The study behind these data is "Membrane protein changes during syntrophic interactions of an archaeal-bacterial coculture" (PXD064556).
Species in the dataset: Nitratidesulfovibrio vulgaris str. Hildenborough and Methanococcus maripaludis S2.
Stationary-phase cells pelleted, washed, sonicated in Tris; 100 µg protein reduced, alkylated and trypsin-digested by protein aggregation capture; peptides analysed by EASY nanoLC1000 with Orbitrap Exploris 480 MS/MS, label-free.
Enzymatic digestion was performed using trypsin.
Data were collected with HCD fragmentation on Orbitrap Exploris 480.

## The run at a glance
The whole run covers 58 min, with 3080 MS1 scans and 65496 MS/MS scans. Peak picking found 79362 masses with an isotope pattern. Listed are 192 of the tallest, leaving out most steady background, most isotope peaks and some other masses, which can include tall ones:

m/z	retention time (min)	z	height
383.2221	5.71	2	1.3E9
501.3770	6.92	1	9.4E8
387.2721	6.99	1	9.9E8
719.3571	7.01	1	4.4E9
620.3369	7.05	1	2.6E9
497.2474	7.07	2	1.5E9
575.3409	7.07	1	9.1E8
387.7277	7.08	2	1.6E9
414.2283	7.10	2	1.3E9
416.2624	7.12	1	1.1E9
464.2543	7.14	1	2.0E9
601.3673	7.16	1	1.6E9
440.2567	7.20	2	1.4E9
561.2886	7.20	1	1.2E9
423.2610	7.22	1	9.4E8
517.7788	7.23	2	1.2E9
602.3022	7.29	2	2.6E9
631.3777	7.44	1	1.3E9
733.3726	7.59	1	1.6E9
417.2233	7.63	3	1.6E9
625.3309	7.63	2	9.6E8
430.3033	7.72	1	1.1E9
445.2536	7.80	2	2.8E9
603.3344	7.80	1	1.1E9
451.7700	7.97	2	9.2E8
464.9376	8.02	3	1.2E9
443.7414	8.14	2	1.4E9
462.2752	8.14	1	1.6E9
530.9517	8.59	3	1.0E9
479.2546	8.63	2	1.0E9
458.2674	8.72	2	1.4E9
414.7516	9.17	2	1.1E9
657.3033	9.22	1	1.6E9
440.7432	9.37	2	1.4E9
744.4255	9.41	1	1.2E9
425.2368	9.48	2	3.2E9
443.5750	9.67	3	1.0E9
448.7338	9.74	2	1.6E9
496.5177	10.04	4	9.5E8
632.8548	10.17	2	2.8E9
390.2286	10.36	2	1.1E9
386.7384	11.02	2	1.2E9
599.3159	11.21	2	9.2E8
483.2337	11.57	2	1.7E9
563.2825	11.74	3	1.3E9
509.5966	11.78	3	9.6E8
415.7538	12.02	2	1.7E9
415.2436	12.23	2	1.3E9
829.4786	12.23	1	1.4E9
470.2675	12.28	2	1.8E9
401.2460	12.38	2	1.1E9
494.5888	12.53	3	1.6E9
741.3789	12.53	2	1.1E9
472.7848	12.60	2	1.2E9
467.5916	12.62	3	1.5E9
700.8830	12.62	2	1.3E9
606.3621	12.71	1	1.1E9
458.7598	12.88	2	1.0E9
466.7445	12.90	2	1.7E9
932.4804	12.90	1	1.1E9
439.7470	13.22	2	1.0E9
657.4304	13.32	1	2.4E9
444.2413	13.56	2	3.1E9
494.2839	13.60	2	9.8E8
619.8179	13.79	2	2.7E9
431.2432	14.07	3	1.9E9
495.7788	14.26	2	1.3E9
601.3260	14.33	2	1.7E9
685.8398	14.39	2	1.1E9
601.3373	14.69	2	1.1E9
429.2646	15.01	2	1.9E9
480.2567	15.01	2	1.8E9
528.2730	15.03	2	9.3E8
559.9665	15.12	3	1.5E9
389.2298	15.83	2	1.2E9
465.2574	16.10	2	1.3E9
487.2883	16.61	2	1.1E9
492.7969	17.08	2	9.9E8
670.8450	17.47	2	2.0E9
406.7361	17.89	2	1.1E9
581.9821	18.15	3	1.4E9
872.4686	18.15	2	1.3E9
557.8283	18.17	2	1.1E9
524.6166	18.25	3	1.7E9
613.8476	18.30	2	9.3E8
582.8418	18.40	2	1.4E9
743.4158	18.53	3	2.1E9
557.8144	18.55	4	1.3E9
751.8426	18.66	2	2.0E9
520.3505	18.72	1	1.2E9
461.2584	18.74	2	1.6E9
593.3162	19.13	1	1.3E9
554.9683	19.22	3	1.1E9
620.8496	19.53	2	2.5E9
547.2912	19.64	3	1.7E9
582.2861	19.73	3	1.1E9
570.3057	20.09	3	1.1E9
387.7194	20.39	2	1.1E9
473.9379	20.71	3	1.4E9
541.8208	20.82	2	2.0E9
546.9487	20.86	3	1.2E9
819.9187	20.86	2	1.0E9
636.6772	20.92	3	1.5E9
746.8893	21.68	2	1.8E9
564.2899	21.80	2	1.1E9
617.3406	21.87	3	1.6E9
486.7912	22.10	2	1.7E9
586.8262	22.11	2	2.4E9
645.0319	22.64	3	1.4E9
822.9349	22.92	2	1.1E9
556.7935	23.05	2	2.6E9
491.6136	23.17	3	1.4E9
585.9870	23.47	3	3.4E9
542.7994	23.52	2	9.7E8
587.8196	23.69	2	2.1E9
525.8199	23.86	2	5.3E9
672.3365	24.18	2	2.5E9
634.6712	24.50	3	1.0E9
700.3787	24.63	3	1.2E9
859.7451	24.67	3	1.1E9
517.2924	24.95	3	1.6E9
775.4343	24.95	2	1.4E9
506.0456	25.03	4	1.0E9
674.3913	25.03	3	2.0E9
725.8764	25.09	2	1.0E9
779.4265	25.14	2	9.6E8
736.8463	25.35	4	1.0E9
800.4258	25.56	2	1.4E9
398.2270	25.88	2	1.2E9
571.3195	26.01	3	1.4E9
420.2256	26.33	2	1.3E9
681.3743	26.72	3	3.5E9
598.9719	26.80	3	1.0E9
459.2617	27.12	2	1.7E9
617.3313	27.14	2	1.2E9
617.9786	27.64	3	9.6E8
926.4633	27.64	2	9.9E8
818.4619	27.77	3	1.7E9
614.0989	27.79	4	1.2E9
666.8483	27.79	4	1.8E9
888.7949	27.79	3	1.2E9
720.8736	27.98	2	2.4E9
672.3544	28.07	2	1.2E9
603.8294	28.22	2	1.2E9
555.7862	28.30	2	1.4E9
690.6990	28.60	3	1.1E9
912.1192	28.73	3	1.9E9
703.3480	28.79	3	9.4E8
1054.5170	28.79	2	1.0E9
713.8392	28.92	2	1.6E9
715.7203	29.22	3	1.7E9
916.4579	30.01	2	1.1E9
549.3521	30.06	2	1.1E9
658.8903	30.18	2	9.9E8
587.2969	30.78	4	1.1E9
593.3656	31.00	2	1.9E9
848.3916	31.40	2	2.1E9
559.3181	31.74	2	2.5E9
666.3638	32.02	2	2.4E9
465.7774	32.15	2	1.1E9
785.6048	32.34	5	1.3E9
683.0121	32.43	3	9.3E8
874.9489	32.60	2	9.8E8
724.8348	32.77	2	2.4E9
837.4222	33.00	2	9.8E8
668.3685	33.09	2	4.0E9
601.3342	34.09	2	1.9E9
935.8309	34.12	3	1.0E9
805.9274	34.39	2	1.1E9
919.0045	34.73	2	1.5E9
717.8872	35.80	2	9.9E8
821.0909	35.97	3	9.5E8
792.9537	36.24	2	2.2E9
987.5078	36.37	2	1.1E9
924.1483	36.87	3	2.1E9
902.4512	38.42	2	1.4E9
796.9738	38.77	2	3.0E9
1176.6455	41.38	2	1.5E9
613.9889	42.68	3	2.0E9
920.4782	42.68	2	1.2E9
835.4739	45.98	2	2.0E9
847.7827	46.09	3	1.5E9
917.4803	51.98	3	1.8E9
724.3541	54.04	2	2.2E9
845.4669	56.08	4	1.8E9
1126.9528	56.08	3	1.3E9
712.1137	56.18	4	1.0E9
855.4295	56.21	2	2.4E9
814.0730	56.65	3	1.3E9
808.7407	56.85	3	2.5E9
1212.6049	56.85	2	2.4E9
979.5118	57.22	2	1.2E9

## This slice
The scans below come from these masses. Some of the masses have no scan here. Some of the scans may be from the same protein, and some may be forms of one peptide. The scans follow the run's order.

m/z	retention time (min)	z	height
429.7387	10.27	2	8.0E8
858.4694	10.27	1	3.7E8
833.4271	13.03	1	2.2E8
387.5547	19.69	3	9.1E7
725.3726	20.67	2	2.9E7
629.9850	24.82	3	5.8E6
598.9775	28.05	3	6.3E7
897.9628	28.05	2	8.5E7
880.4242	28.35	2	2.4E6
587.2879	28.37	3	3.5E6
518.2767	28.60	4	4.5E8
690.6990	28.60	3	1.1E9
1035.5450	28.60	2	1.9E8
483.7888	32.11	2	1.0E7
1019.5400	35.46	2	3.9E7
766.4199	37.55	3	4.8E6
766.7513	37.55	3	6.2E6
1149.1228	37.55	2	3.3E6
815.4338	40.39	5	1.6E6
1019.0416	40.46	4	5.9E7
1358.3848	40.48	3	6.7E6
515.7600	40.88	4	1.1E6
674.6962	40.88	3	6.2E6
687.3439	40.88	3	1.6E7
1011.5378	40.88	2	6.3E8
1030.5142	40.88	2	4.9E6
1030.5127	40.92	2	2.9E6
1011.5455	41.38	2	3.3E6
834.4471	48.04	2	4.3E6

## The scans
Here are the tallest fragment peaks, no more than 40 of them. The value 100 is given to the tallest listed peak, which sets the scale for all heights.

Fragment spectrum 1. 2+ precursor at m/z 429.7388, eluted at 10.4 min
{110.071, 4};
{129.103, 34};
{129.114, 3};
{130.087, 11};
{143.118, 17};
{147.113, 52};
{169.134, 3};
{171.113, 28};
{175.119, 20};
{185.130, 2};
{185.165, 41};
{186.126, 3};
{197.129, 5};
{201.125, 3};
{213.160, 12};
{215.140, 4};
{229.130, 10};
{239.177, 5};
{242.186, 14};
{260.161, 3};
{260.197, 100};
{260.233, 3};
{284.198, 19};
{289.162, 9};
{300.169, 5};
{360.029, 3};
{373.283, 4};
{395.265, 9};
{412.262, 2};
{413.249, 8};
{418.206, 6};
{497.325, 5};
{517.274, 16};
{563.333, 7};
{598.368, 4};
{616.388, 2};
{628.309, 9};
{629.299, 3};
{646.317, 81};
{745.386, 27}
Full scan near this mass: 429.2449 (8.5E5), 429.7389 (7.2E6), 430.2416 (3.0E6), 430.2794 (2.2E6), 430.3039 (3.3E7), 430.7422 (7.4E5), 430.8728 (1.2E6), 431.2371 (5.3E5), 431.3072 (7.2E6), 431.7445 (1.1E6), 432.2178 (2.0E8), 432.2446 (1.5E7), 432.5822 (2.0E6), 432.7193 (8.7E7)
Peak assignments:
175.12	y1 +R
289.16	y2 +N
418.21	y3 +E
517.27	y4 +V
646.32	y5 +E
745.39	y6 +V
213.16	b2 +IV
628.31	y5-H2O
185.17	a2
129.11	R immonium
Call: IVEVENR (near certain)

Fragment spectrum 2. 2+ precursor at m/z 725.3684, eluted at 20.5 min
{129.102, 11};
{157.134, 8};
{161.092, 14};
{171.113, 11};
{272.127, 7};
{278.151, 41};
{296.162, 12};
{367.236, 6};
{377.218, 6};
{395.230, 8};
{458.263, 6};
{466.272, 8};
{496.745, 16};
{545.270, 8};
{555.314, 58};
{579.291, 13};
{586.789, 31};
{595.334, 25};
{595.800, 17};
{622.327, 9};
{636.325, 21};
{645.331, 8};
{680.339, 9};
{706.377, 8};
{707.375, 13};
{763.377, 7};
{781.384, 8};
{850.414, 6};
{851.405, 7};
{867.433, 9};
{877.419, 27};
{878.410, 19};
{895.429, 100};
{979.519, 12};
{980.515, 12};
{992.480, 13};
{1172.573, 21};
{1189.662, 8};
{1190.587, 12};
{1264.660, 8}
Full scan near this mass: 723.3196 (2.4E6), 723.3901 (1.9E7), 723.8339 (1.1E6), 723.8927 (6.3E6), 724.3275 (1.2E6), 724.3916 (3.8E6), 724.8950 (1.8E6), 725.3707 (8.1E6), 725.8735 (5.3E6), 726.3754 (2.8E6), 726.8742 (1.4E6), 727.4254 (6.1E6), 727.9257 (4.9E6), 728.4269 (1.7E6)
Peak assignments:
781.38	y6
895.43	y8 +GG
992.48	y9 +P
496.75	y9²⁺
555.31	b5
129.10	y1-H2O
763.38	y6-H2O
877.42	y8-H2O
878.41	y8-NH3
Call: AMRVPGGETM[Oxidation]TRK (long shot)

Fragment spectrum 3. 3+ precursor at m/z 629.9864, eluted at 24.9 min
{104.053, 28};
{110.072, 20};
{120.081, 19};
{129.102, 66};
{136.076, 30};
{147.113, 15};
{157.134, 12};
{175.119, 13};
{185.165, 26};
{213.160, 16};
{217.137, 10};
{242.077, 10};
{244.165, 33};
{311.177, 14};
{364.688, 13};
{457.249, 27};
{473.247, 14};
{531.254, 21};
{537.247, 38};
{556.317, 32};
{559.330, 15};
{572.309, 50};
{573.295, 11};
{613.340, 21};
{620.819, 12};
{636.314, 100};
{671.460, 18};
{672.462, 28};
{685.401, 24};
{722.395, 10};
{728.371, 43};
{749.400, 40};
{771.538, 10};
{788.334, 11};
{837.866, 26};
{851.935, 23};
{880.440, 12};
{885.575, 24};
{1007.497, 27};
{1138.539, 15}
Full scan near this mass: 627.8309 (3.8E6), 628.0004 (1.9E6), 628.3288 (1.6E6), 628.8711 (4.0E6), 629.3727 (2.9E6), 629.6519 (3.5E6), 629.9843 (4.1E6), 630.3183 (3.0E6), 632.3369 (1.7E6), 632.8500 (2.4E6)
Peak assignments:
175.12	y1 +R
728.37	y7
364.69	y7²⁺
620.82	y11²⁺
880.44	y15²⁺
531.25	b8²⁺
110.07	H immonium
120.08	F immonium
136.08	Y immonium
Call: KENYIHFEVPENVGGR (very likely)
Likely co-fragmented peptide: KVMSIYNGNMIVNM[Oxidation]TR/3 at m/z 629.65, with y4 537.25, b5 559.33, y5 636.31, b6 722.40, y6 749.40, b9 1007.50, b10 1138.54

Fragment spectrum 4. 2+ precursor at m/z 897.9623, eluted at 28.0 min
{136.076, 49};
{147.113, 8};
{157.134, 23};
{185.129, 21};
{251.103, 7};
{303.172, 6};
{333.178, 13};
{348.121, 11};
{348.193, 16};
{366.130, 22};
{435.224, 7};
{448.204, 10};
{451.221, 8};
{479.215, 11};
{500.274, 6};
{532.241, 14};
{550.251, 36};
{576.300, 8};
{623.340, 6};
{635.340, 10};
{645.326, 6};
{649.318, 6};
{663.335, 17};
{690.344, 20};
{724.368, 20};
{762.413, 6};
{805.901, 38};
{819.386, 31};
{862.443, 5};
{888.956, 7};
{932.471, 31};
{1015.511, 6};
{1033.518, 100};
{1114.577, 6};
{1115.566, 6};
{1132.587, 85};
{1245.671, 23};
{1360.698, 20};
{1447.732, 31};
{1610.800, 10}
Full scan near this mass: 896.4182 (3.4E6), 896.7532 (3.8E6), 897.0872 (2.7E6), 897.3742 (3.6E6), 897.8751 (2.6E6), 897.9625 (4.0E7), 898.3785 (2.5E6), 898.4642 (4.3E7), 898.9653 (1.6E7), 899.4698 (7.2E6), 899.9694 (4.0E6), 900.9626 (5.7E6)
Peak assignments:
147.11	y1 +K
333.18	y3 +GE
448.20	y4 +D
576.30	y5 +K
690.34	y6 +N
819.39	y7 +E
932.47	y8 +L
1033.52	y9 +T
1132.59	y10 +V
1245.67	y11 +I
623.34	y11²⁺
1360.70	y12 +D
1447.73	y13 +S
724.37	y13²⁺
1610.80	y14 +Y
805.90	y14²⁺
862.44	y15²⁺ +L
185.13	b2 +AL
348.19	b3 +Y
435.22	b4 +S
550.25	b5 +D
663.34	b6 +I
1015.51	y9-H2O
1114.58	y10-H2O
1115.57	y10-NH3
532.24	b5-H2O
645.33	b6-H2O
157.13	a2
635.34	a6
888.96	prec-H2O²⁺
251.10	YS internal
348.12	YSD-H2O internal
366.13	YSD internal
479.22	LYSD internal
136.08	Y immonium
Call: ALYSDIVTLENKDGEK (near certain)

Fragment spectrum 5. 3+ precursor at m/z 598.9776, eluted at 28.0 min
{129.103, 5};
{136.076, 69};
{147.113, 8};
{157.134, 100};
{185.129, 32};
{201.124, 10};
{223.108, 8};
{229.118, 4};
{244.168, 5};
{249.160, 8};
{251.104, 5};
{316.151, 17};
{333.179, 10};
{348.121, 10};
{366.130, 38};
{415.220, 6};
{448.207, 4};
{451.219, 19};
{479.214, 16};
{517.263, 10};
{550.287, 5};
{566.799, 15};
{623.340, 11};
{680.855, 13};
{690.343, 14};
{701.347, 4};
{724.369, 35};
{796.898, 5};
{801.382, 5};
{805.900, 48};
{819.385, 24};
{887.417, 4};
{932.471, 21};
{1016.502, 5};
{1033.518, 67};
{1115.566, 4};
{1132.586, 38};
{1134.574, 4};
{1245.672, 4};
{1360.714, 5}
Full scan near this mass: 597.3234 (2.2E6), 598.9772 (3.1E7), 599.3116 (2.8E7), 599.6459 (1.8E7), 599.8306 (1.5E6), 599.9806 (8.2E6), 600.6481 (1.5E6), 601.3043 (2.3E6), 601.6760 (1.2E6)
The same neutral mass as scan 4, in a different charge state and at about the same time. Recurring here: that scan's y7, y8, y9, y10, y11, y11²⁺, y13²⁺ and y14²⁺.
Peak assignments:
147.11	y1 +K
333.18	y3 +GE
448.21	y4 +D
690.34	y6 +NK
819.39	y7 +E
932.47	y8 +L
1033.52	y9 +T
517.26	y9²⁺
1132.59	y10 +V
566.80	y10²⁺
1245.67	y11 +I
623.34	y11²⁺
680.86	y12²⁺ +D
724.37	y13²⁺ +S
805.90	y14²⁺ +Y
185.13	b2 +AL
129.10	y1-H2O
316.15	y3-NH3
801.38	y7-H2O
1115.57	y10-NH3
796.90	y14-H2O²⁺
157.13	a2
201.12	VT internal
223.11	YS-CO internal
229.12	DI internal
251.10	YS internal
348.12	YSD-H2O internal
366.13	YSD internal
415.22	SDIV internal
479.21	LYSD internal
136.08	Y immonium
Call: ALYSDIVTLENKDGEK (near certain)

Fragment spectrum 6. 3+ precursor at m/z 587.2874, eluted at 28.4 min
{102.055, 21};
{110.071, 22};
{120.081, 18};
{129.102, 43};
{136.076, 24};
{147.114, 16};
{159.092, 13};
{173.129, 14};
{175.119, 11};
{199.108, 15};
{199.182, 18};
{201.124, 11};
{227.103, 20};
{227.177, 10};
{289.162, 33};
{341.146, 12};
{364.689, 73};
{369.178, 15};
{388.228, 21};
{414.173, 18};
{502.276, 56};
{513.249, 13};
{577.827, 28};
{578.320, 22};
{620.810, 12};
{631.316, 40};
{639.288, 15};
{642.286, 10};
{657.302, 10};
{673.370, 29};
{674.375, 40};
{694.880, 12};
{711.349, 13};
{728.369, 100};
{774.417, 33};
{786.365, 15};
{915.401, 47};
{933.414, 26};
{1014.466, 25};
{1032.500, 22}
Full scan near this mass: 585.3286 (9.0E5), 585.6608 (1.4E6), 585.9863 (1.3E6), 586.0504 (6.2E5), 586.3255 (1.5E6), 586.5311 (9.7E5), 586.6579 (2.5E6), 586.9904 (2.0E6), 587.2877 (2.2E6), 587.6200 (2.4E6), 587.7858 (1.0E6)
Relative to scan 3, this peptide measures about 128.10 Da lighter. The peaks in common include that scan's y1, y7, y7²⁺ and y11²⁺.
Peak assignments:
175.12	y1 +R
289.16	y3 +GG
388.23	y4 +V
502.28	y5 +N
631.32	y6 +E
728.37	y7 +P
364.69	y7²⁺
620.81	y11²⁺
657.30	b5
933.41	b7 +FE
711.35	y7-NH3
639.29	b5-H2O
786.37	b6-H2O
915.40	b7-H2O
1014.47	b8-H2O
102.06	a1
199.11	PE-CO internal
227.10	PE internal
341.15	PEN internal
513.25	HFEV internal
110.07	H immonium
120.08	F immonium
136.08	Y immonium
Call: ENYIHFEVPENVGGR (near certain)

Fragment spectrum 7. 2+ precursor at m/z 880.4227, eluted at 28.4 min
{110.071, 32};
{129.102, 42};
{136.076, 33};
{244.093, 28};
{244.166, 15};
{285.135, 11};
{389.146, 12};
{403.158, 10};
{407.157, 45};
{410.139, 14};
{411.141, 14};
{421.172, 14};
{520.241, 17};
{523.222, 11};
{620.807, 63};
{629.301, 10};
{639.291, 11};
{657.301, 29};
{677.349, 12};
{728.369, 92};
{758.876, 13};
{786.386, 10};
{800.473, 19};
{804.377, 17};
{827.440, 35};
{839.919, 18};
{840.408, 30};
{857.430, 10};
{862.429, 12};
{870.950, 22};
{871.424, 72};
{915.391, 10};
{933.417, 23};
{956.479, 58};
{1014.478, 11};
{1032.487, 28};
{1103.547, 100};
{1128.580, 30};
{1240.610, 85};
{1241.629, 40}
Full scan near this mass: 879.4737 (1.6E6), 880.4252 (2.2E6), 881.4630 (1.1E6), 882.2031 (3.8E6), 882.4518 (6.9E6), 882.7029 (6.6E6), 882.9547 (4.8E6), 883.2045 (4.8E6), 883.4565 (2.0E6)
Same neutral mass as scan 6, in a different charge state and at about the same time. Shared peaks include that scan's b5, b7, y7 and y11²⁺.
Peak assignments:
728.37	y7
827.44	y8 +V
956.48	y9 +E
1103.55	y10 +F
1240.61	y11 +H
620.81	y11²⁺
677.35	y12²⁺ +I
758.88	y13²⁺ +Y
244.09	b2 +EN
407.16	b3 +Y
520.24	b4 +I
657.30	b5 +H
804.38	b6 +F
933.42	b7 +E
1032.49	b8 +V
389.15	b3-H2O
639.29	b5-H2O
915.39	b7-H2O
1014.48	b8-H2O
629.30	a5
871.42	prec-H2O²⁺
285.14	HF internal
110.07	H immonium
136.08	Y immonium
Call: ENYIHFEVPENVGGR (near certain)

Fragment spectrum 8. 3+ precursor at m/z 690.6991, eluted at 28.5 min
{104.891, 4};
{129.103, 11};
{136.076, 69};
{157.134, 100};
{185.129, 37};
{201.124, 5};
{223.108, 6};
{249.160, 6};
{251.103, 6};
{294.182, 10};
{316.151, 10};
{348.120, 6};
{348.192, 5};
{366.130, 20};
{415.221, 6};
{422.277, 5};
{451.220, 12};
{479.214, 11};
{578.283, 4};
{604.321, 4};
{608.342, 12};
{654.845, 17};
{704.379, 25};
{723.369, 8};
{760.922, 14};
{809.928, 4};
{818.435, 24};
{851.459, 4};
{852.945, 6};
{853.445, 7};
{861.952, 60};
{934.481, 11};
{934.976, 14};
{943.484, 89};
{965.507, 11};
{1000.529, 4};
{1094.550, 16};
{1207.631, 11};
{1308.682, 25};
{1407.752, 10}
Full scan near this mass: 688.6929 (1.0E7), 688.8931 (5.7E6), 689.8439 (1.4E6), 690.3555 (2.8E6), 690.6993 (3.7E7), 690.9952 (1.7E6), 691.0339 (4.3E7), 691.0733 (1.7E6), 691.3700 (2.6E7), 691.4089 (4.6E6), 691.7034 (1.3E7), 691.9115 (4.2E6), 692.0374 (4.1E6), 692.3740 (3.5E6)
Compared with scan 5, the neutral mass is about 275.16 Da heavier. The peaks in common include scan 5's b2. Shifted by that mass: scan 5's y1 to 422.28 (y3 here), y3 to 608.34 (y5 here), y4 to 723.37 (y6 here), y6 to 965.51 (y8 here), y7 to 1094.55 (y9 here).
Peak assignments:
294.18	y2 +FK
422.28	y3 +K
608.34	y5 +GE
723.37	y6 +D
851.46	y7 +K
965.51	y8 +N
1094.55	y9 +E
1207.63	y10 +L
604.32	y10²⁺
1308.68	y11 +T
654.85	y11²⁺
1407.75	y12 +V
704.38	y12²⁺
760.92	y13²⁺ +I
818.44	y14²⁺ +D
861.95	y15²⁺ +S
943.48	y16²⁺ +Y
185.13	b2 +AL
348.19	b3 +Y
129.10	y1-H2O
809.93	y14-NH3²⁺
852.95	y15-H2O²⁺
853.45	y15-NH3²⁺
934.48	y16-H2O²⁺
934.98	y16-NH3²⁺
157.13	a2
201.12	VT internal
223.11	YS-CO internal
251.10	YS internal
316.15	SDI internal
348.12	YSD-H2O internal
366.13	YSD internal
415.22	SDIV internal
479.21	LYSD internal
136.08	Y immonium
Call: ALYSDIVTLENKDGEKFK (near certain)

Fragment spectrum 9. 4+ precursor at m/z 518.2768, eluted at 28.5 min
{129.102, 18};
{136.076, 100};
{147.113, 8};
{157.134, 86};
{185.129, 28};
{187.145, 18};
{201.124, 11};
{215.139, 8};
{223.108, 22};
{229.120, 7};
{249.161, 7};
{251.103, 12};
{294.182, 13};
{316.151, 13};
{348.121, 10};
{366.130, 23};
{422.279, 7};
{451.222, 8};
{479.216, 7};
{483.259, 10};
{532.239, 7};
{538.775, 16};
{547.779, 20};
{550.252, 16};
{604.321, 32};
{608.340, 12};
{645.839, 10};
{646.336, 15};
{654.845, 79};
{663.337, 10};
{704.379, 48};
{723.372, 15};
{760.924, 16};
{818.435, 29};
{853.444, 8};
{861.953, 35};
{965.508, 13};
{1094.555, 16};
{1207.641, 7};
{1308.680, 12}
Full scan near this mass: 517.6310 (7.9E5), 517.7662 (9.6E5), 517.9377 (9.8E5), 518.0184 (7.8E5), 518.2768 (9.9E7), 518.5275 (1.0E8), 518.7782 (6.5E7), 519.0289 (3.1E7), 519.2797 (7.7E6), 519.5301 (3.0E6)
The same neutral mass as scan 8, in a different charge state and at about the same time. The peaks in common include scan 8's y10, y10²⁺, y11, y11²⁺, y12²⁺, y13²⁺, y14²⁺ and y15²⁺.
Peak assignments:
147.11	y1 +K
294.18	y2 +F
422.28	y3 +K
608.34	y5 +GE
723.37	y6 +D
965.51	y8 +NK
483.26	y8²⁺
1094.56	y9 +E
547.78	y9²⁺
1207.64	y10 +L
604.32	y10²⁺
1308.68	y11 +T
654.85	y11²⁺
704.38	y12²⁺ +V
760.92	y13²⁺ +I
818.44	y14²⁺ +D
861.95	y15²⁺ +S
185.13	b2 +AL
550.25	b5 +YSD
663.34	b6 +I
129.10	y1-H2O
538.78	y9-H2O²⁺
645.84	y11-H2O²⁺
646.34	y11-NH3²⁺
853.44	y15-NH3²⁺
532.24	b5-H2O
157.13	a2
187.15	TL-CO internal
201.12	VT internal
215.14	TL internal
223.11	YS-CO internal
229.12	DI internal
251.10	YS internal
316.15	SDI internal
348.12	YSD-H2O internal
366.13	YSD internal
479.22	LYSD internal
136.08	Y immonium
Call: ALYSDIVTLENKDGEKFK (near certain)

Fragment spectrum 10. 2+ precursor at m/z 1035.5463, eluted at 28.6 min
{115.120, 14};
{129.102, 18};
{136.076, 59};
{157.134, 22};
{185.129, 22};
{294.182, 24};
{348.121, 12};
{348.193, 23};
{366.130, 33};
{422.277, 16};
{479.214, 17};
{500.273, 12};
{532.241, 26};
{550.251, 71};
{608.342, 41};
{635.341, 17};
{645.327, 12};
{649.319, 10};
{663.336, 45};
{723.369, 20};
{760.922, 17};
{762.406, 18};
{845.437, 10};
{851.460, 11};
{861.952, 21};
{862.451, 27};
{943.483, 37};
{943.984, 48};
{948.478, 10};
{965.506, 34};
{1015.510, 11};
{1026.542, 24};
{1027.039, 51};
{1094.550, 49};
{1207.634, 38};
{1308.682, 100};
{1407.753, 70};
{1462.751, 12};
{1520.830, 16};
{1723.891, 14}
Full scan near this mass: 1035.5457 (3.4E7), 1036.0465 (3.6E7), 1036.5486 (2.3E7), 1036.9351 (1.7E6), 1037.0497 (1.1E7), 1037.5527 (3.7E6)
The same neutral mass as scan 9, at another charge and at about the same time. Shared peaks include that scan's y5, y6, y8, y9, y10, y11, y13²⁺ and y15²⁺.
Peak assignments:
294.18	y2 +FK
422.28	y3 +K
608.34	y5 +GE
723.37	y6 +D
851.46	y7 +K
965.51	y8 +N
1094.55	y9 +E
1207.63	y10 +L
1308.68	y11 +T
1407.75	y12 +V
1520.83	y13 +I
760.92	y13²⁺
861.95	y15²⁺ +SD
943.48	y16²⁺ +Y
185.13	b2 +AL
348.19	b3 +Y
550.25	b5 +SD
663.34	b6 +I
762.41	b7 +V
1462.75	b13
129.10	y1-H2O
948.48	y8-NH3
532.24	b5-H2O
645.33	b6-H2O
845.44	b8-H2O
157.13	a2
635.34	a6
1026.54	prec-H2O²⁺
1027.04	prec-NH3²⁺
348.12	YSD-H2O internal
366.13	YSD internal
479.21	LYSD internal
136.08	Y immonium
862.45	y15²⁺+i
943.98	y16²⁺+i
Call: ALYSDIVTLENKDGEKFK (near certain)

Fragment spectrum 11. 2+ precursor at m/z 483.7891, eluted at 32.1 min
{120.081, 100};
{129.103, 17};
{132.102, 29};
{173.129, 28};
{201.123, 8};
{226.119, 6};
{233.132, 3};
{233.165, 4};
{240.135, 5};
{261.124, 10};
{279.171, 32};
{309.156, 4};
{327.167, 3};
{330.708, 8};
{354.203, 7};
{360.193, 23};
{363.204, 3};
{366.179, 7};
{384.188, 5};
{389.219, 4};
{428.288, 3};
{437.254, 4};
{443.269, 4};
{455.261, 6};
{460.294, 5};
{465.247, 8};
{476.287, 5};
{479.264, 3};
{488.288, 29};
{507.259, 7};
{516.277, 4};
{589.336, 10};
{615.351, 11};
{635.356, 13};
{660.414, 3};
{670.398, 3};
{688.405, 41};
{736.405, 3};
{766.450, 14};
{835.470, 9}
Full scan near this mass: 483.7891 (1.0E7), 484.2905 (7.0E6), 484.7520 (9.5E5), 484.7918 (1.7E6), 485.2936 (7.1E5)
Peak assignments:
132.10	y1 +I
279.17	y2 +F
766.45	y6
201.12	b2 +TV
589.34	b5 +KPY
688.41	b6 +V
835.47	b7 +F
670.40	b6-H2O
173.13	a2
261.12	PY internal
360.19	PYV internal
389.22	KPY internal
488.29	VKPY internal
507.26	PYVF internal
120.08	F immonium
Call: TVKPYVFI (very likely)

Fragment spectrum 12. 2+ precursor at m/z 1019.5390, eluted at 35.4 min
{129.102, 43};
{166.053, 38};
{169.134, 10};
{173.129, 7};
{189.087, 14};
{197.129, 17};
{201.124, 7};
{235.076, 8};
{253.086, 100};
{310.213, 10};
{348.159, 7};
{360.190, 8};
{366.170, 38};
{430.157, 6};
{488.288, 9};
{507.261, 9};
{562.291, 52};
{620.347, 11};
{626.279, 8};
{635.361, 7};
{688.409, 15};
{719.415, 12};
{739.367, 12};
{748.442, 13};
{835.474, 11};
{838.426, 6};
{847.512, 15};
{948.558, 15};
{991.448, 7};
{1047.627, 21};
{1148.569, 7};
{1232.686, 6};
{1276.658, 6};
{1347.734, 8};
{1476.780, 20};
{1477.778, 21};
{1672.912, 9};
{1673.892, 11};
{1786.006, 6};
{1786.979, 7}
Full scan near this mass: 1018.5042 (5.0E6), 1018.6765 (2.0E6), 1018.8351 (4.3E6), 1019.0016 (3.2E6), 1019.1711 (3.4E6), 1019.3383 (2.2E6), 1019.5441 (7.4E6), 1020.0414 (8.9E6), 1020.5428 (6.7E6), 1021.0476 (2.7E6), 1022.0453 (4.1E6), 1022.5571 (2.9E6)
Relative to scan 11, this peptide measures about 1071.50 Da heavier. Recurring here: that scan's b2, b6 and b7.
Peak assignments:
166.05	y1 +M[Oxidation]
253.09	y2 +S
366.17	y3 +I
562.29	y5 +PV
991.45	y9
201.12	b2 +TV
688.41	b6
835.47	b7 +F
948.56	b8 +I
1047.63	b9 +V
1347.73	b12 +GQD
1476.78	b13 +E
1672.91	b15 +PV
189.09	y2-CH4SO
235.08	y2-H2O
348.16	y3-H2O
173.13	a2
169.13	PV-CO internal
197.13	PV internal
310.21	PVI internal
360.19	PYV internal
430.16	GQDE internal
488.29	VKPY internal
507.26	PYVF internal
620.35	PYVFI internal
719.42	PYVFIV internal
1477.78	b13+i
Call: TVKPYVFIVGQDEPVISM[Oxidation] (near certain)

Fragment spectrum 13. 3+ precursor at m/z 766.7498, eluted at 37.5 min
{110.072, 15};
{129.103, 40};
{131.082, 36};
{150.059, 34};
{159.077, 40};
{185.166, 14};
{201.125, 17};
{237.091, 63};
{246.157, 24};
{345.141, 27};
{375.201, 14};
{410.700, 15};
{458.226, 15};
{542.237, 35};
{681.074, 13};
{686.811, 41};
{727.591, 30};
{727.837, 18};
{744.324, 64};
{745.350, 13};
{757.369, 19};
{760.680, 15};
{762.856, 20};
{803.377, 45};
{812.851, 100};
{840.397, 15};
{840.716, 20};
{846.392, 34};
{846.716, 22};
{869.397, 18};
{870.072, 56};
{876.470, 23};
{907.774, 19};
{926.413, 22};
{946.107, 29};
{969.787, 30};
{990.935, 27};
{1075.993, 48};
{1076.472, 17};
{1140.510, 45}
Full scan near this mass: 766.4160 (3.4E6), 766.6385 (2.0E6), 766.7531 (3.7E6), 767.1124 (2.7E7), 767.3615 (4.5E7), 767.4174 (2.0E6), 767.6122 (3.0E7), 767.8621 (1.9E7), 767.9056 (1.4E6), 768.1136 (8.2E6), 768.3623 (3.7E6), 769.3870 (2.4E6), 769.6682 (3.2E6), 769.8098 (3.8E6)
Peak assignments:
150.06	y1 +M
237.09	y2 +S
876.47	b15²⁺
Call: FKTVKPYVFIVGQDEPVISM isolated at M+1 (toss-up)

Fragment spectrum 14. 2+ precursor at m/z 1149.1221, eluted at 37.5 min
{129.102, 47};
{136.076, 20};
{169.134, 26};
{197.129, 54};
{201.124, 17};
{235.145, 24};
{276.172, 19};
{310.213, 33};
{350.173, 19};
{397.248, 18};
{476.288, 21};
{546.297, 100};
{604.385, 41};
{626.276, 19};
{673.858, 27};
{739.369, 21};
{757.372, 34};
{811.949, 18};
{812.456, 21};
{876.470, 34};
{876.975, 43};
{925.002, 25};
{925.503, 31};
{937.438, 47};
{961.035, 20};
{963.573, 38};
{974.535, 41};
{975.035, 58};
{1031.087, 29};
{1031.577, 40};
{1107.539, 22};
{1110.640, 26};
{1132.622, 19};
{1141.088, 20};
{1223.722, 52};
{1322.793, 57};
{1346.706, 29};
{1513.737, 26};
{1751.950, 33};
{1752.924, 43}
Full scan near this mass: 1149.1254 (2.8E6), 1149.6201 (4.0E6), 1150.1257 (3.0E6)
Peak assignments:
350.17	y3 +ISM
546.30	y5 +PV
276.17	b2 +FK
476.29	b4 +TV
604.39	b5 +K
963.57	b8 +PYV
1110.64	b9 +F
1223.72	b10 +I
1322.79	b11 +V
811.95	b14²⁺ +GQD
1751.95	b15 +E
876.47	b15²⁺
925.00	b16²⁺ +P
974.54	b17²⁺ +V
1031.09	b18²⁺ +I
169.13	PV-CO internal
197.13	PV internal
201.12	TV internal
310.21	PVI internal
397.25	PVIS internal
136.08	Y immonium
812.46	b14²⁺+i
876.98	b15²⁺+i
925.50	b16²⁺+i
975.04	b17²⁺+i
Call: FKTVKPYVFIVGQDEPVISM (near certain)

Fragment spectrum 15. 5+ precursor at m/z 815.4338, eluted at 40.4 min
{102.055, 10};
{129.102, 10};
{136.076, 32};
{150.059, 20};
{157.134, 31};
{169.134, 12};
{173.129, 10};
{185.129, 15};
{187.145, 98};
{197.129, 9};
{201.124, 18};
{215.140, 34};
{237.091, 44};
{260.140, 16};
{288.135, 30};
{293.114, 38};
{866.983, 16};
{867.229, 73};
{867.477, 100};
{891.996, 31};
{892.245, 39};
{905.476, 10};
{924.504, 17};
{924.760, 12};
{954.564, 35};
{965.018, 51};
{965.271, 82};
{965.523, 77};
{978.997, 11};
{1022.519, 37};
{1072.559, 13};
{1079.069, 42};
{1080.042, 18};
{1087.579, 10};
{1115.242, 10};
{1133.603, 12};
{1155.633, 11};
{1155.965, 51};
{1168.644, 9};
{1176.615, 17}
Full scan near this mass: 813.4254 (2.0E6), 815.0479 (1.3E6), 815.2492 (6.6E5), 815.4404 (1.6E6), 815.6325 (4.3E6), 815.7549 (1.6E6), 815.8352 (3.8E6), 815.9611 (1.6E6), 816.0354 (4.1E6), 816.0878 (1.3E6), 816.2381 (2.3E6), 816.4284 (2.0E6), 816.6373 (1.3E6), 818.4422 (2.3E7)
Peak assignments:
150.06	y1 +M
237.09	y2 +S
185.13	b2 +AL
1133.60	b30³⁺
1176.62	b31³⁺ +E
1087.58	b10-H2O
157.13	a2
102.06	E immonium
136.08	Y immonium
Call: ALYSDIVTLENKDGEKFKTVKPYVFIVGQDEPVISM (toss-up)

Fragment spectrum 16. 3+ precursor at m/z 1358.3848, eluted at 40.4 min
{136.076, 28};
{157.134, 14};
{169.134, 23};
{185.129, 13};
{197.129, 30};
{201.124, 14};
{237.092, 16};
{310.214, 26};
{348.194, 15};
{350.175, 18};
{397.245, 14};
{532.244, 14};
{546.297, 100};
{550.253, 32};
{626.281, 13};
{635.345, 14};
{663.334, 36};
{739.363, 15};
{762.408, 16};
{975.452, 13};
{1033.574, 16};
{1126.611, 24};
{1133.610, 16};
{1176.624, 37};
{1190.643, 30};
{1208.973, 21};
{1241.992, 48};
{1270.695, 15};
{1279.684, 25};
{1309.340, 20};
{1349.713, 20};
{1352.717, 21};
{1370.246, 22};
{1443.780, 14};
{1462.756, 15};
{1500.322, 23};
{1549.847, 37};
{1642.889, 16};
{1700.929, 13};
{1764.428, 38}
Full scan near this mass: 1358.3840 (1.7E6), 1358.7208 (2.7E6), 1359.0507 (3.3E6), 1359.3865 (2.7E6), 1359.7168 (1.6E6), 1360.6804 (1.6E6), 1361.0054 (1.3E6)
Against scan 14, the neutral mass is about 1775.90 Da heavier. Recurring here: scan 14's y3 and y5. Moved by the same mass, divided by the ion's charge: scan 14's b15²⁺ to 1764.43 (b31²⁺ here).
Peak assignments:
237.09	y2 +SM
350.18	y3 +I
546.30	y5 +PV
975.45	y9
185.13	b2 +AL
348.19	b3 +Y
550.25	b5 +SD
663.33	b6 +I
762.41	b7 +V
1462.76	b13
1126.61	b20²⁺
1190.64	b21²⁺ +K
1370.25	b24²⁺ +PYV
1443.78	b25²⁺ +F
1500.32	b26²⁺ +I
1549.85	b27²⁺ +V
1764.43	b31²⁺
532.24	b5-H2O
157.13	a2
635.35	a6
1352.72	prec-NH3³⁺
169.13	PV-CO internal
197.13	PV internal
201.12	VT internal
310.21	PVI internal
397.25	PVIS internal
136.08	Y immonium
Call: ALYSDIVTLENKDGEKFKTVKPYVFIVGQDEPVISM (very likely)

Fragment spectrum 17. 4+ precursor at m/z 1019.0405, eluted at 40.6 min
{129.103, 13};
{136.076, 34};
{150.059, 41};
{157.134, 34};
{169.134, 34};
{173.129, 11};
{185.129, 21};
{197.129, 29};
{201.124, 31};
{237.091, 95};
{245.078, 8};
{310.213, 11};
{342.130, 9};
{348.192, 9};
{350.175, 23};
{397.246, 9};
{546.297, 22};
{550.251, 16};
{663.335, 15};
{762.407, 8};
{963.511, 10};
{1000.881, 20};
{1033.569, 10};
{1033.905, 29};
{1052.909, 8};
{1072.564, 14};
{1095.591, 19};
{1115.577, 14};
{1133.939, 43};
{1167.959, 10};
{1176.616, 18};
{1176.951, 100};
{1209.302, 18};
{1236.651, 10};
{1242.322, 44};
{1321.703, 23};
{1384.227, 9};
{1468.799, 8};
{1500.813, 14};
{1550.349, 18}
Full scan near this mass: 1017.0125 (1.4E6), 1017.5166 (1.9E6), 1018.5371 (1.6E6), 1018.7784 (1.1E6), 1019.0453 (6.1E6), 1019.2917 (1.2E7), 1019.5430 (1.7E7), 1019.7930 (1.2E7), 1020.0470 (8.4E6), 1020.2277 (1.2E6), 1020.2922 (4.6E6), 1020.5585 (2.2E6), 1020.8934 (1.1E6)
Same neutral mass as scan 16, at another charge and at about the same time. Shared peaks include that scan's b2, b3, b5, b6, b7, y2, y3 and y5.
Peak assignments:
150.06	y1 +M
237.09	y2 +S
350.18	y3 +I
546.30	y5 +PV
185.13	b2 +AL
348.19	b3 +Y
550.25	b5 +SD
663.34	b6 +I
762.41	b7 +V
1033.57	b27³⁺
1176.62	b31³⁺
157.13	a2
310.21	PVI internal
342.13	DEP internal
397.25	PVIS internal
136.08	Y immonium
1033.91	b27³⁺+i
Call: ALYSDIVTLENKDGEKFKTVKPYVFIVGQDEPVISM (very likely)

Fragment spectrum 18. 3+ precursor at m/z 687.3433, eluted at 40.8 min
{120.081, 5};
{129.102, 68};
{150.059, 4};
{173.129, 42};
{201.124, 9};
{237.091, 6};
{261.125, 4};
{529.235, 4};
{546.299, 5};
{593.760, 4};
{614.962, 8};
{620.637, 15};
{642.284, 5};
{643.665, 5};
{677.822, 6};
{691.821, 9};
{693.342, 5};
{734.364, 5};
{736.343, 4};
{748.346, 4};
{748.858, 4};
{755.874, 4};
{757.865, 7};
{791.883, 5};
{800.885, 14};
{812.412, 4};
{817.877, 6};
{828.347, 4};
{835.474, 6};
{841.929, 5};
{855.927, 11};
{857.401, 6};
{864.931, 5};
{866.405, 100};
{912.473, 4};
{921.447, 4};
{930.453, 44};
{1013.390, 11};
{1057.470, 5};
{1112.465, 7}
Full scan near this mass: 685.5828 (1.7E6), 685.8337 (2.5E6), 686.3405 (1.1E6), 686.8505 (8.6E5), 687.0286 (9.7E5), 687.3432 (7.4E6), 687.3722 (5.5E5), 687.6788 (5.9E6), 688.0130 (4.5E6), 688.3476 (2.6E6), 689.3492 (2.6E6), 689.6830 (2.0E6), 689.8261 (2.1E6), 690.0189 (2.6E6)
Peak assignments:
150.06	y1 +M
237.09	y2 +S
546.30	y5 +PVI
1013.39	y9
1112.47	y10 +V
930.45	y16²⁺
620.64	y16³⁺
201.12	b2 +TV
835.47	b7
757.87	b13²⁺
855.93	b15²⁺ +PV
912.47	b16²⁺ +I
921.45	y16-H2O²⁺
748.86	b13-H2O²⁺
173.13	a2
120.08	F immonium
Call: TVKPYVFIVGQDEPVISM and a calcium ion in place of two protons (+37.947 Da), position not fixed by the fragments (toss-up)

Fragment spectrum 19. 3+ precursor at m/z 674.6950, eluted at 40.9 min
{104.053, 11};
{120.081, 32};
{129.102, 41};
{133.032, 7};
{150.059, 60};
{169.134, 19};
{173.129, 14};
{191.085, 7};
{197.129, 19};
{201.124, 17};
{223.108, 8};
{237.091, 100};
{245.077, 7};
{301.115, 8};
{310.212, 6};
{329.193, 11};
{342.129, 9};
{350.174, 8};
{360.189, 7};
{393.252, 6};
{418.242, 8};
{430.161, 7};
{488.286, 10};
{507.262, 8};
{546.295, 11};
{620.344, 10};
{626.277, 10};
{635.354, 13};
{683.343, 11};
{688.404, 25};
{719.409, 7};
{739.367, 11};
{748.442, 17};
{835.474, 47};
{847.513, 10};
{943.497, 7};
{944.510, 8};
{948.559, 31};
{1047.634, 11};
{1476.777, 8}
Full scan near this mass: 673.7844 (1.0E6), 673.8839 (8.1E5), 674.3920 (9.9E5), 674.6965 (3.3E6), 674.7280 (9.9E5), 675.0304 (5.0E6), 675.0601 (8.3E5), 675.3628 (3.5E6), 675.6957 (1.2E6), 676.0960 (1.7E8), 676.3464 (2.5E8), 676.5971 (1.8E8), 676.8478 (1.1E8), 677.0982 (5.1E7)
Against scan 12, the neutral mass is about 16.00 Da lighter. Shared peaks include that scan's b2, b6, b7, b8, b9 and b13. Shifted by that mass: scan 12's y1 to 150.06, y2 to 237.09, y3 to 350.17, y5 to 546.30.
Peak assignments:
150.06	y1 +M
237.09	y2 +S
350.17	y3 +I
546.30	y5 +PV
201.12	b2 +TV
688.40	b6
835.47	b7 +F
418.24	b7²⁺
948.56	b8 +I
1047.63	b9 +V
1476.78	b13
173.13	a2
169.13	PV-CO internal
197.13	PV internal
245.08	DE internal
301.12	GQD internal
310.21	PVI internal
342.13	DEP internal
430.16	GQDE internal
488.29	VKPY internal
507.26	PYVF internal
620.34	PYVFI internal
104.05	M immonium
120.08	F immonium
Call: TVKPYVFIVGQDEPVISM (near certain)

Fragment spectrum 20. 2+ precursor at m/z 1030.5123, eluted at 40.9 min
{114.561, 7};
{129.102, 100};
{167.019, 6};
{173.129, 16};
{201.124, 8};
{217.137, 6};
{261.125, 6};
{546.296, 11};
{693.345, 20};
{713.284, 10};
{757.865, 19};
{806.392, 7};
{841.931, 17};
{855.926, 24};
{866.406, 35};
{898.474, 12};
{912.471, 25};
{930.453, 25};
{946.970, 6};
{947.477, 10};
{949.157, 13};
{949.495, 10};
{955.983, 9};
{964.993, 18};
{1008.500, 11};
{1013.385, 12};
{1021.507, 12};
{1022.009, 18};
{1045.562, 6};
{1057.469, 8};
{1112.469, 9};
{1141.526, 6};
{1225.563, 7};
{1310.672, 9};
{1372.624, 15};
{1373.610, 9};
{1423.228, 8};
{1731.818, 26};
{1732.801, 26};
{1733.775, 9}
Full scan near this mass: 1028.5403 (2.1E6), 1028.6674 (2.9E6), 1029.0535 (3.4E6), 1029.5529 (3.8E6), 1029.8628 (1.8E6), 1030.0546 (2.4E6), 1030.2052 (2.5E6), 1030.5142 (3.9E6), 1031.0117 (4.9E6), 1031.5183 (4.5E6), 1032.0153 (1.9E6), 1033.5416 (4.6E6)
Compared with scan 14, this peptide measures about 237.22 Da lighter. Shared peaks include scan 14's y5. Shifted by that mass, divided by the ion's charge: that scan's b15²⁺ to 757.87 (b13²⁺ here), b16²⁺ to 806.39 (b14²⁺ here), b17²⁺ to 855.93 (b15²⁺ here), b18²⁺ to 912.47 (b16²⁺ here).
Peak assignments:
546.30	y5
713.28	y6 +E[Cation:Ca]
1013.39	y9 +GQD
1112.47	y10 +V
1225.56	y11 +I
1372.62	y12 +F
1731.82	y15 +PYV
930.45	y16²⁺ +K
201.12	b2 +TV
757.87	b13²⁺
806.39	b14²⁺ +P
855.93	b15²⁺ +V
912.47	b16²⁺ +I
955.98	b17²⁺ +S
946.97	b17-H2O²⁺
947.48	b17-NH3²⁺
173.13	a2
1021.51	prec-H2O²⁺
1022.01	prec-NH3²⁺
261.13	PY internal
Call: TVKPYVFIVGQDEPVISM plus a calcium ion in place of two protons (+37.947 Da), site not determined (very likely)

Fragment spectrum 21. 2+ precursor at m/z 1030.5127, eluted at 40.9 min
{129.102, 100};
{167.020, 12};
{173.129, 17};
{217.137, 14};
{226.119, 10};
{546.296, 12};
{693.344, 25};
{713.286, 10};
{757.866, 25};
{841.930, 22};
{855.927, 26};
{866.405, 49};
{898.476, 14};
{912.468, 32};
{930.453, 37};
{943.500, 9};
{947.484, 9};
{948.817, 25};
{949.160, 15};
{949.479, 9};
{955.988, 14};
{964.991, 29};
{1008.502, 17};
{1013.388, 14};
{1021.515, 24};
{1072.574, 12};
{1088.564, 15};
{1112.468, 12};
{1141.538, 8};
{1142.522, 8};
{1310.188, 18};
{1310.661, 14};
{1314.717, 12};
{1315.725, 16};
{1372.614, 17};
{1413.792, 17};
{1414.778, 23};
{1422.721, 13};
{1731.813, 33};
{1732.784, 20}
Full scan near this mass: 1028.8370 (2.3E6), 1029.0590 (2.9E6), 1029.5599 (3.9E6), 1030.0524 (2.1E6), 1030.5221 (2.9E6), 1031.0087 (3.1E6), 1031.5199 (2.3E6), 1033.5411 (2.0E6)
Same precursor as scan 20 and at about the same time. Recurring here: scan 20's b17²⁺, y5, y6, y9, y10, y12, y15 and y16²⁺.
Peak assignments:
546.30	y5
713.29	y6 +E[Cation:Ca]
1013.39	y9 +GQD
1112.47	y10 +V
1372.61	y12 +FI
1731.81	y15 +PYV
930.45	y16²⁺ +K
757.87	b13²⁺
855.93	b15²⁺ +PV
912.47	b16²⁺ +I
955.99	b17²⁺ +S
947.48	b17-NH3²⁺
173.13	a2
1021.52	prec-H2O²⁺
Call: TVKPYVFIVGQDEPVISM with a calcium ion in place of two protons (+37.947 Da) (unlocalised) (very likely)

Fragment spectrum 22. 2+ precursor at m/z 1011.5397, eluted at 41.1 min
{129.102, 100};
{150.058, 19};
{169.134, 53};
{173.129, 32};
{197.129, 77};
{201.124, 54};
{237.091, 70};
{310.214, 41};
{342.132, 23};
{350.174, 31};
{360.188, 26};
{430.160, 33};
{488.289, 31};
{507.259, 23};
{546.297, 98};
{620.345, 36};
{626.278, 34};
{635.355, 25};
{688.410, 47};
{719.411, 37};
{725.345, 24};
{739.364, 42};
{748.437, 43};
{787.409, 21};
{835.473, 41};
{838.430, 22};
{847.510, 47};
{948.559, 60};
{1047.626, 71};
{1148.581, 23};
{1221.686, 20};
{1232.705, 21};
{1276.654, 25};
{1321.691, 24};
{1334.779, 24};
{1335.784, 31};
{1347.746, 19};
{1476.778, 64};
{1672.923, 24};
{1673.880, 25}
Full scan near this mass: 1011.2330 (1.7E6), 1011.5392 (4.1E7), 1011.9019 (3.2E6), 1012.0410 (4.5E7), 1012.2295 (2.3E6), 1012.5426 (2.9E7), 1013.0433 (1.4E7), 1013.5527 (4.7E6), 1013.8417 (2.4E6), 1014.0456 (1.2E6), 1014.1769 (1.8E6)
The same neutral mass as scan 19, at another charge and at about the same time. Recurring here: scan 19's b7, b8, b9, b13, y1, y2, y3 and y5.
Peak assignments:
150.06	y1 +M
237.09	y2 +S
350.17	y3 +I
546.30	y5 +PV
201.12	b2 +TV
688.41	b6
835.47	b7 +F
948.56	b8 +I
1047.63	b9 +V
1232.71	b11 +GQ
1347.75	b12 +D
1476.78	b13 +E
173.13	a2
169.13	PV-CO internal
197.13	PV internal
310.21	PVI internal
342.13	DEP internal
430.16	GQDE internal
488.29	VKPY internal
507.26	PYVF internal
620.35	PYVFI internal
719.41	PYVFIV internal
Call: TVKPYVFIVGQDEPVISM (near certain)

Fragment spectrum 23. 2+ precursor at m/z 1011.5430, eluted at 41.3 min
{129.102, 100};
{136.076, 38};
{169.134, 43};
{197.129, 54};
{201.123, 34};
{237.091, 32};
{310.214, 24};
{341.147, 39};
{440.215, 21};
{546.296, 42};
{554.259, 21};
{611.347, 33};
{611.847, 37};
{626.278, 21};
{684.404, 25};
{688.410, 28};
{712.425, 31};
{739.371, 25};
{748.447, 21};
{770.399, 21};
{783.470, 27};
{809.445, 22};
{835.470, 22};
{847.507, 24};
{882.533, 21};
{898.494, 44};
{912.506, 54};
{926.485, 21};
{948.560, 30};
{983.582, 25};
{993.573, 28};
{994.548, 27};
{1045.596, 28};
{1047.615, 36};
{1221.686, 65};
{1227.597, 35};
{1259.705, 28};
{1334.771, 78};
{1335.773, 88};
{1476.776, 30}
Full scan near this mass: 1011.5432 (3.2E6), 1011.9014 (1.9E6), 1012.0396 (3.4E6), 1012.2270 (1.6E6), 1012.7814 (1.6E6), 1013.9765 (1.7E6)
Same precursor as scan 22 and at about the same time. Shared peaks include that scan's b2, b6, b7, b8, b9, b13, y2 and y5.
Peak assignments:
237.09	y2 +SM
546.30	y5 +PVI
201.12	b2 +TV
688.41	b6
835.47	b7 +F
948.56	b8 +I
1047.62	b9 +V
1476.78	b13
310.21	PVI internal
136.08	Y immonium
Call: TVKPYVFIVGQDEPVISM (very likely)

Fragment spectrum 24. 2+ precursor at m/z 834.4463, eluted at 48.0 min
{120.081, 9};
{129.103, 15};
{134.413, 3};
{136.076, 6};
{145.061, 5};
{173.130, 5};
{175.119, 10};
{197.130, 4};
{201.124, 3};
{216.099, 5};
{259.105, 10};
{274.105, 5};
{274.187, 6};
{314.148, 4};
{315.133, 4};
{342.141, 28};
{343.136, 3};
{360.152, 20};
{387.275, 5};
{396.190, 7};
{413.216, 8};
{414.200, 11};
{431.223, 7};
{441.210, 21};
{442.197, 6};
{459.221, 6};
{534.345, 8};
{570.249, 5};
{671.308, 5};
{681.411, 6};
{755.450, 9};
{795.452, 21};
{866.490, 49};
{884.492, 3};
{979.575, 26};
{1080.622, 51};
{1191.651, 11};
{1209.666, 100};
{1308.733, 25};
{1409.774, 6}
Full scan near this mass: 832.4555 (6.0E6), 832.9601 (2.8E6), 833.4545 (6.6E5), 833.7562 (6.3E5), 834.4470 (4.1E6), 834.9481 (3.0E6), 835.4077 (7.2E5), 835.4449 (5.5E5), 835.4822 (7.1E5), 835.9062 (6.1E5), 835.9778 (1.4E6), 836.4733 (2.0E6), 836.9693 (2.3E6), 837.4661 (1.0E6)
Peak assignments:
175.12	y1 +R
274.19	y2 +V
387.28	y3 +I
534.35	y4 +F
681.41	y5 +F
795.45	y6 +N
866.49	y7 +A
979.58	y8 +L
1080.62	y9 +T
1209.67	y10 +E
1308.73	y11 +V
1409.77	y12 +T
145.06	b2 +SG
259.11	b3 +N
360.15	b4 +T
459.22	b5 +V
1191.65	y10-H2O
342.14	b4-H2O
441.21	b5-H2O
442.20	b5-NH3
570.25	b6-H2O
431.22	a5
173.13	TV-CO internal
201.12	TV internal
216.10	NT internal
120.08	F immonium
Call: SGNTVETLANFFIVR (near certain)

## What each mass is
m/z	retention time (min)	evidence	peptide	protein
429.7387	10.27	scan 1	IVEVENR	rps4e
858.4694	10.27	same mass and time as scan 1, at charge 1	IVEVENR	rps4e
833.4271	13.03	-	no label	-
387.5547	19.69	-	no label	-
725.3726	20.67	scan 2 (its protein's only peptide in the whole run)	AMRVPGGETM[Oxidation]TRK (only a guess)	aspS, if the peptide is right (rests on one peptide)
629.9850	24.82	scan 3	KENYIHFEVPENVGGR	pgi
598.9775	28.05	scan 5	ALYSDIVTLENKDGEK	rps4e
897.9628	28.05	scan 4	ALYSDIVTLENKDGEK	rps4e
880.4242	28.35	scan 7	ENYIHFEVPENVGGR	pgi
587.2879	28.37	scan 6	ENYIHFEVPENVGGR	pgi
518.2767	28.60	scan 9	ALYSDIVTLENKDGEKFK	rps4e
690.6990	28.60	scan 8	ALYSDIVTLENKDGEKFK	rps4e
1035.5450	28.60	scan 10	ALYSDIVTLENKDGEKFK	rps4e
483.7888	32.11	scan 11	TVKPYVFI	rps4e
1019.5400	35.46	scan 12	TVKPYVFIVGQDEPVISM[Oxidation]	rps4e
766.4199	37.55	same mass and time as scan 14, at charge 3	FKTVKPYVFIVGQDEPVISM	rps4e
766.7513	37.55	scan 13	FKTVKPYVFIVGQDEPVISM isolated at M+1 (uncertain)	rps4e, if the peptide is right
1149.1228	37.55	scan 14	FKTVKPYVFIVGQDEPVISM	rps4e
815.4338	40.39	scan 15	ALYSDIVTLENKDGEKFKTVKPYVFIVGQDEPVISM (uncertain)	rps4e, if the peptide is right
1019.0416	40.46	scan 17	ALYSDIVTLENKDGEKFKTVKPYVFIVGQDEPVISM	rps4e
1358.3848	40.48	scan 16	ALYSDIVTLENKDGEKFKTVKPYVFIVGQDEPVISM	rps4e
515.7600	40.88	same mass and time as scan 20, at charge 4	TVKPYVFIVGQDEPVISM plus a calcium ion in place of two protons (+37.947 Da), site not determined	rps4e
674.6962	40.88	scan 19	TVKPYVFIVGQDEPVISM	rps4e
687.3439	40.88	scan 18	TVKPYVFIVGQDEPVISM, carrying a calcium ion in place of two protons (+37.947 Da) at an undetermined site (only a guess)	rps4e, if the peptide is right
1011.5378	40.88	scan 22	TVKPYVFIVGQDEPVISM	rps4e
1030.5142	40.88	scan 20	TVKPYVFIVGQDEPVISM and a calcium ion in place of two protons (+37.947 Da), position not fixed by the fragments	rps4e
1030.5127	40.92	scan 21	TVKPYVFIVGQDEPVISM and a calcium ion in place of two protons (+37.947 Da), position not fixed by the fragments	rps4e
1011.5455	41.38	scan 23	TVKPYVFIVGQDEPVISM	rps4e
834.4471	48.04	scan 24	SGNTVETLANFFIVR	pgi

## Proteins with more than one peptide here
- Scans 1, 4, 5, 8, 9, 10, 11, 12, 14, 16, 17, 19, 20, 21, 22 and 23: 7 peptides of Small ribosomal subunit protein eS4 (rps4e, P62428). These scans cover residues 202-244 of its 244 residues. Scans 13, 15 and 18 may belong here too.
- Scans 3, 6, 7 and 24: 3 peptides of Probable glucose-6-phosphate isomerase (pgi, Q6LXQ4). These scans cover residues 139-153 and 182-197 of its 438 residues.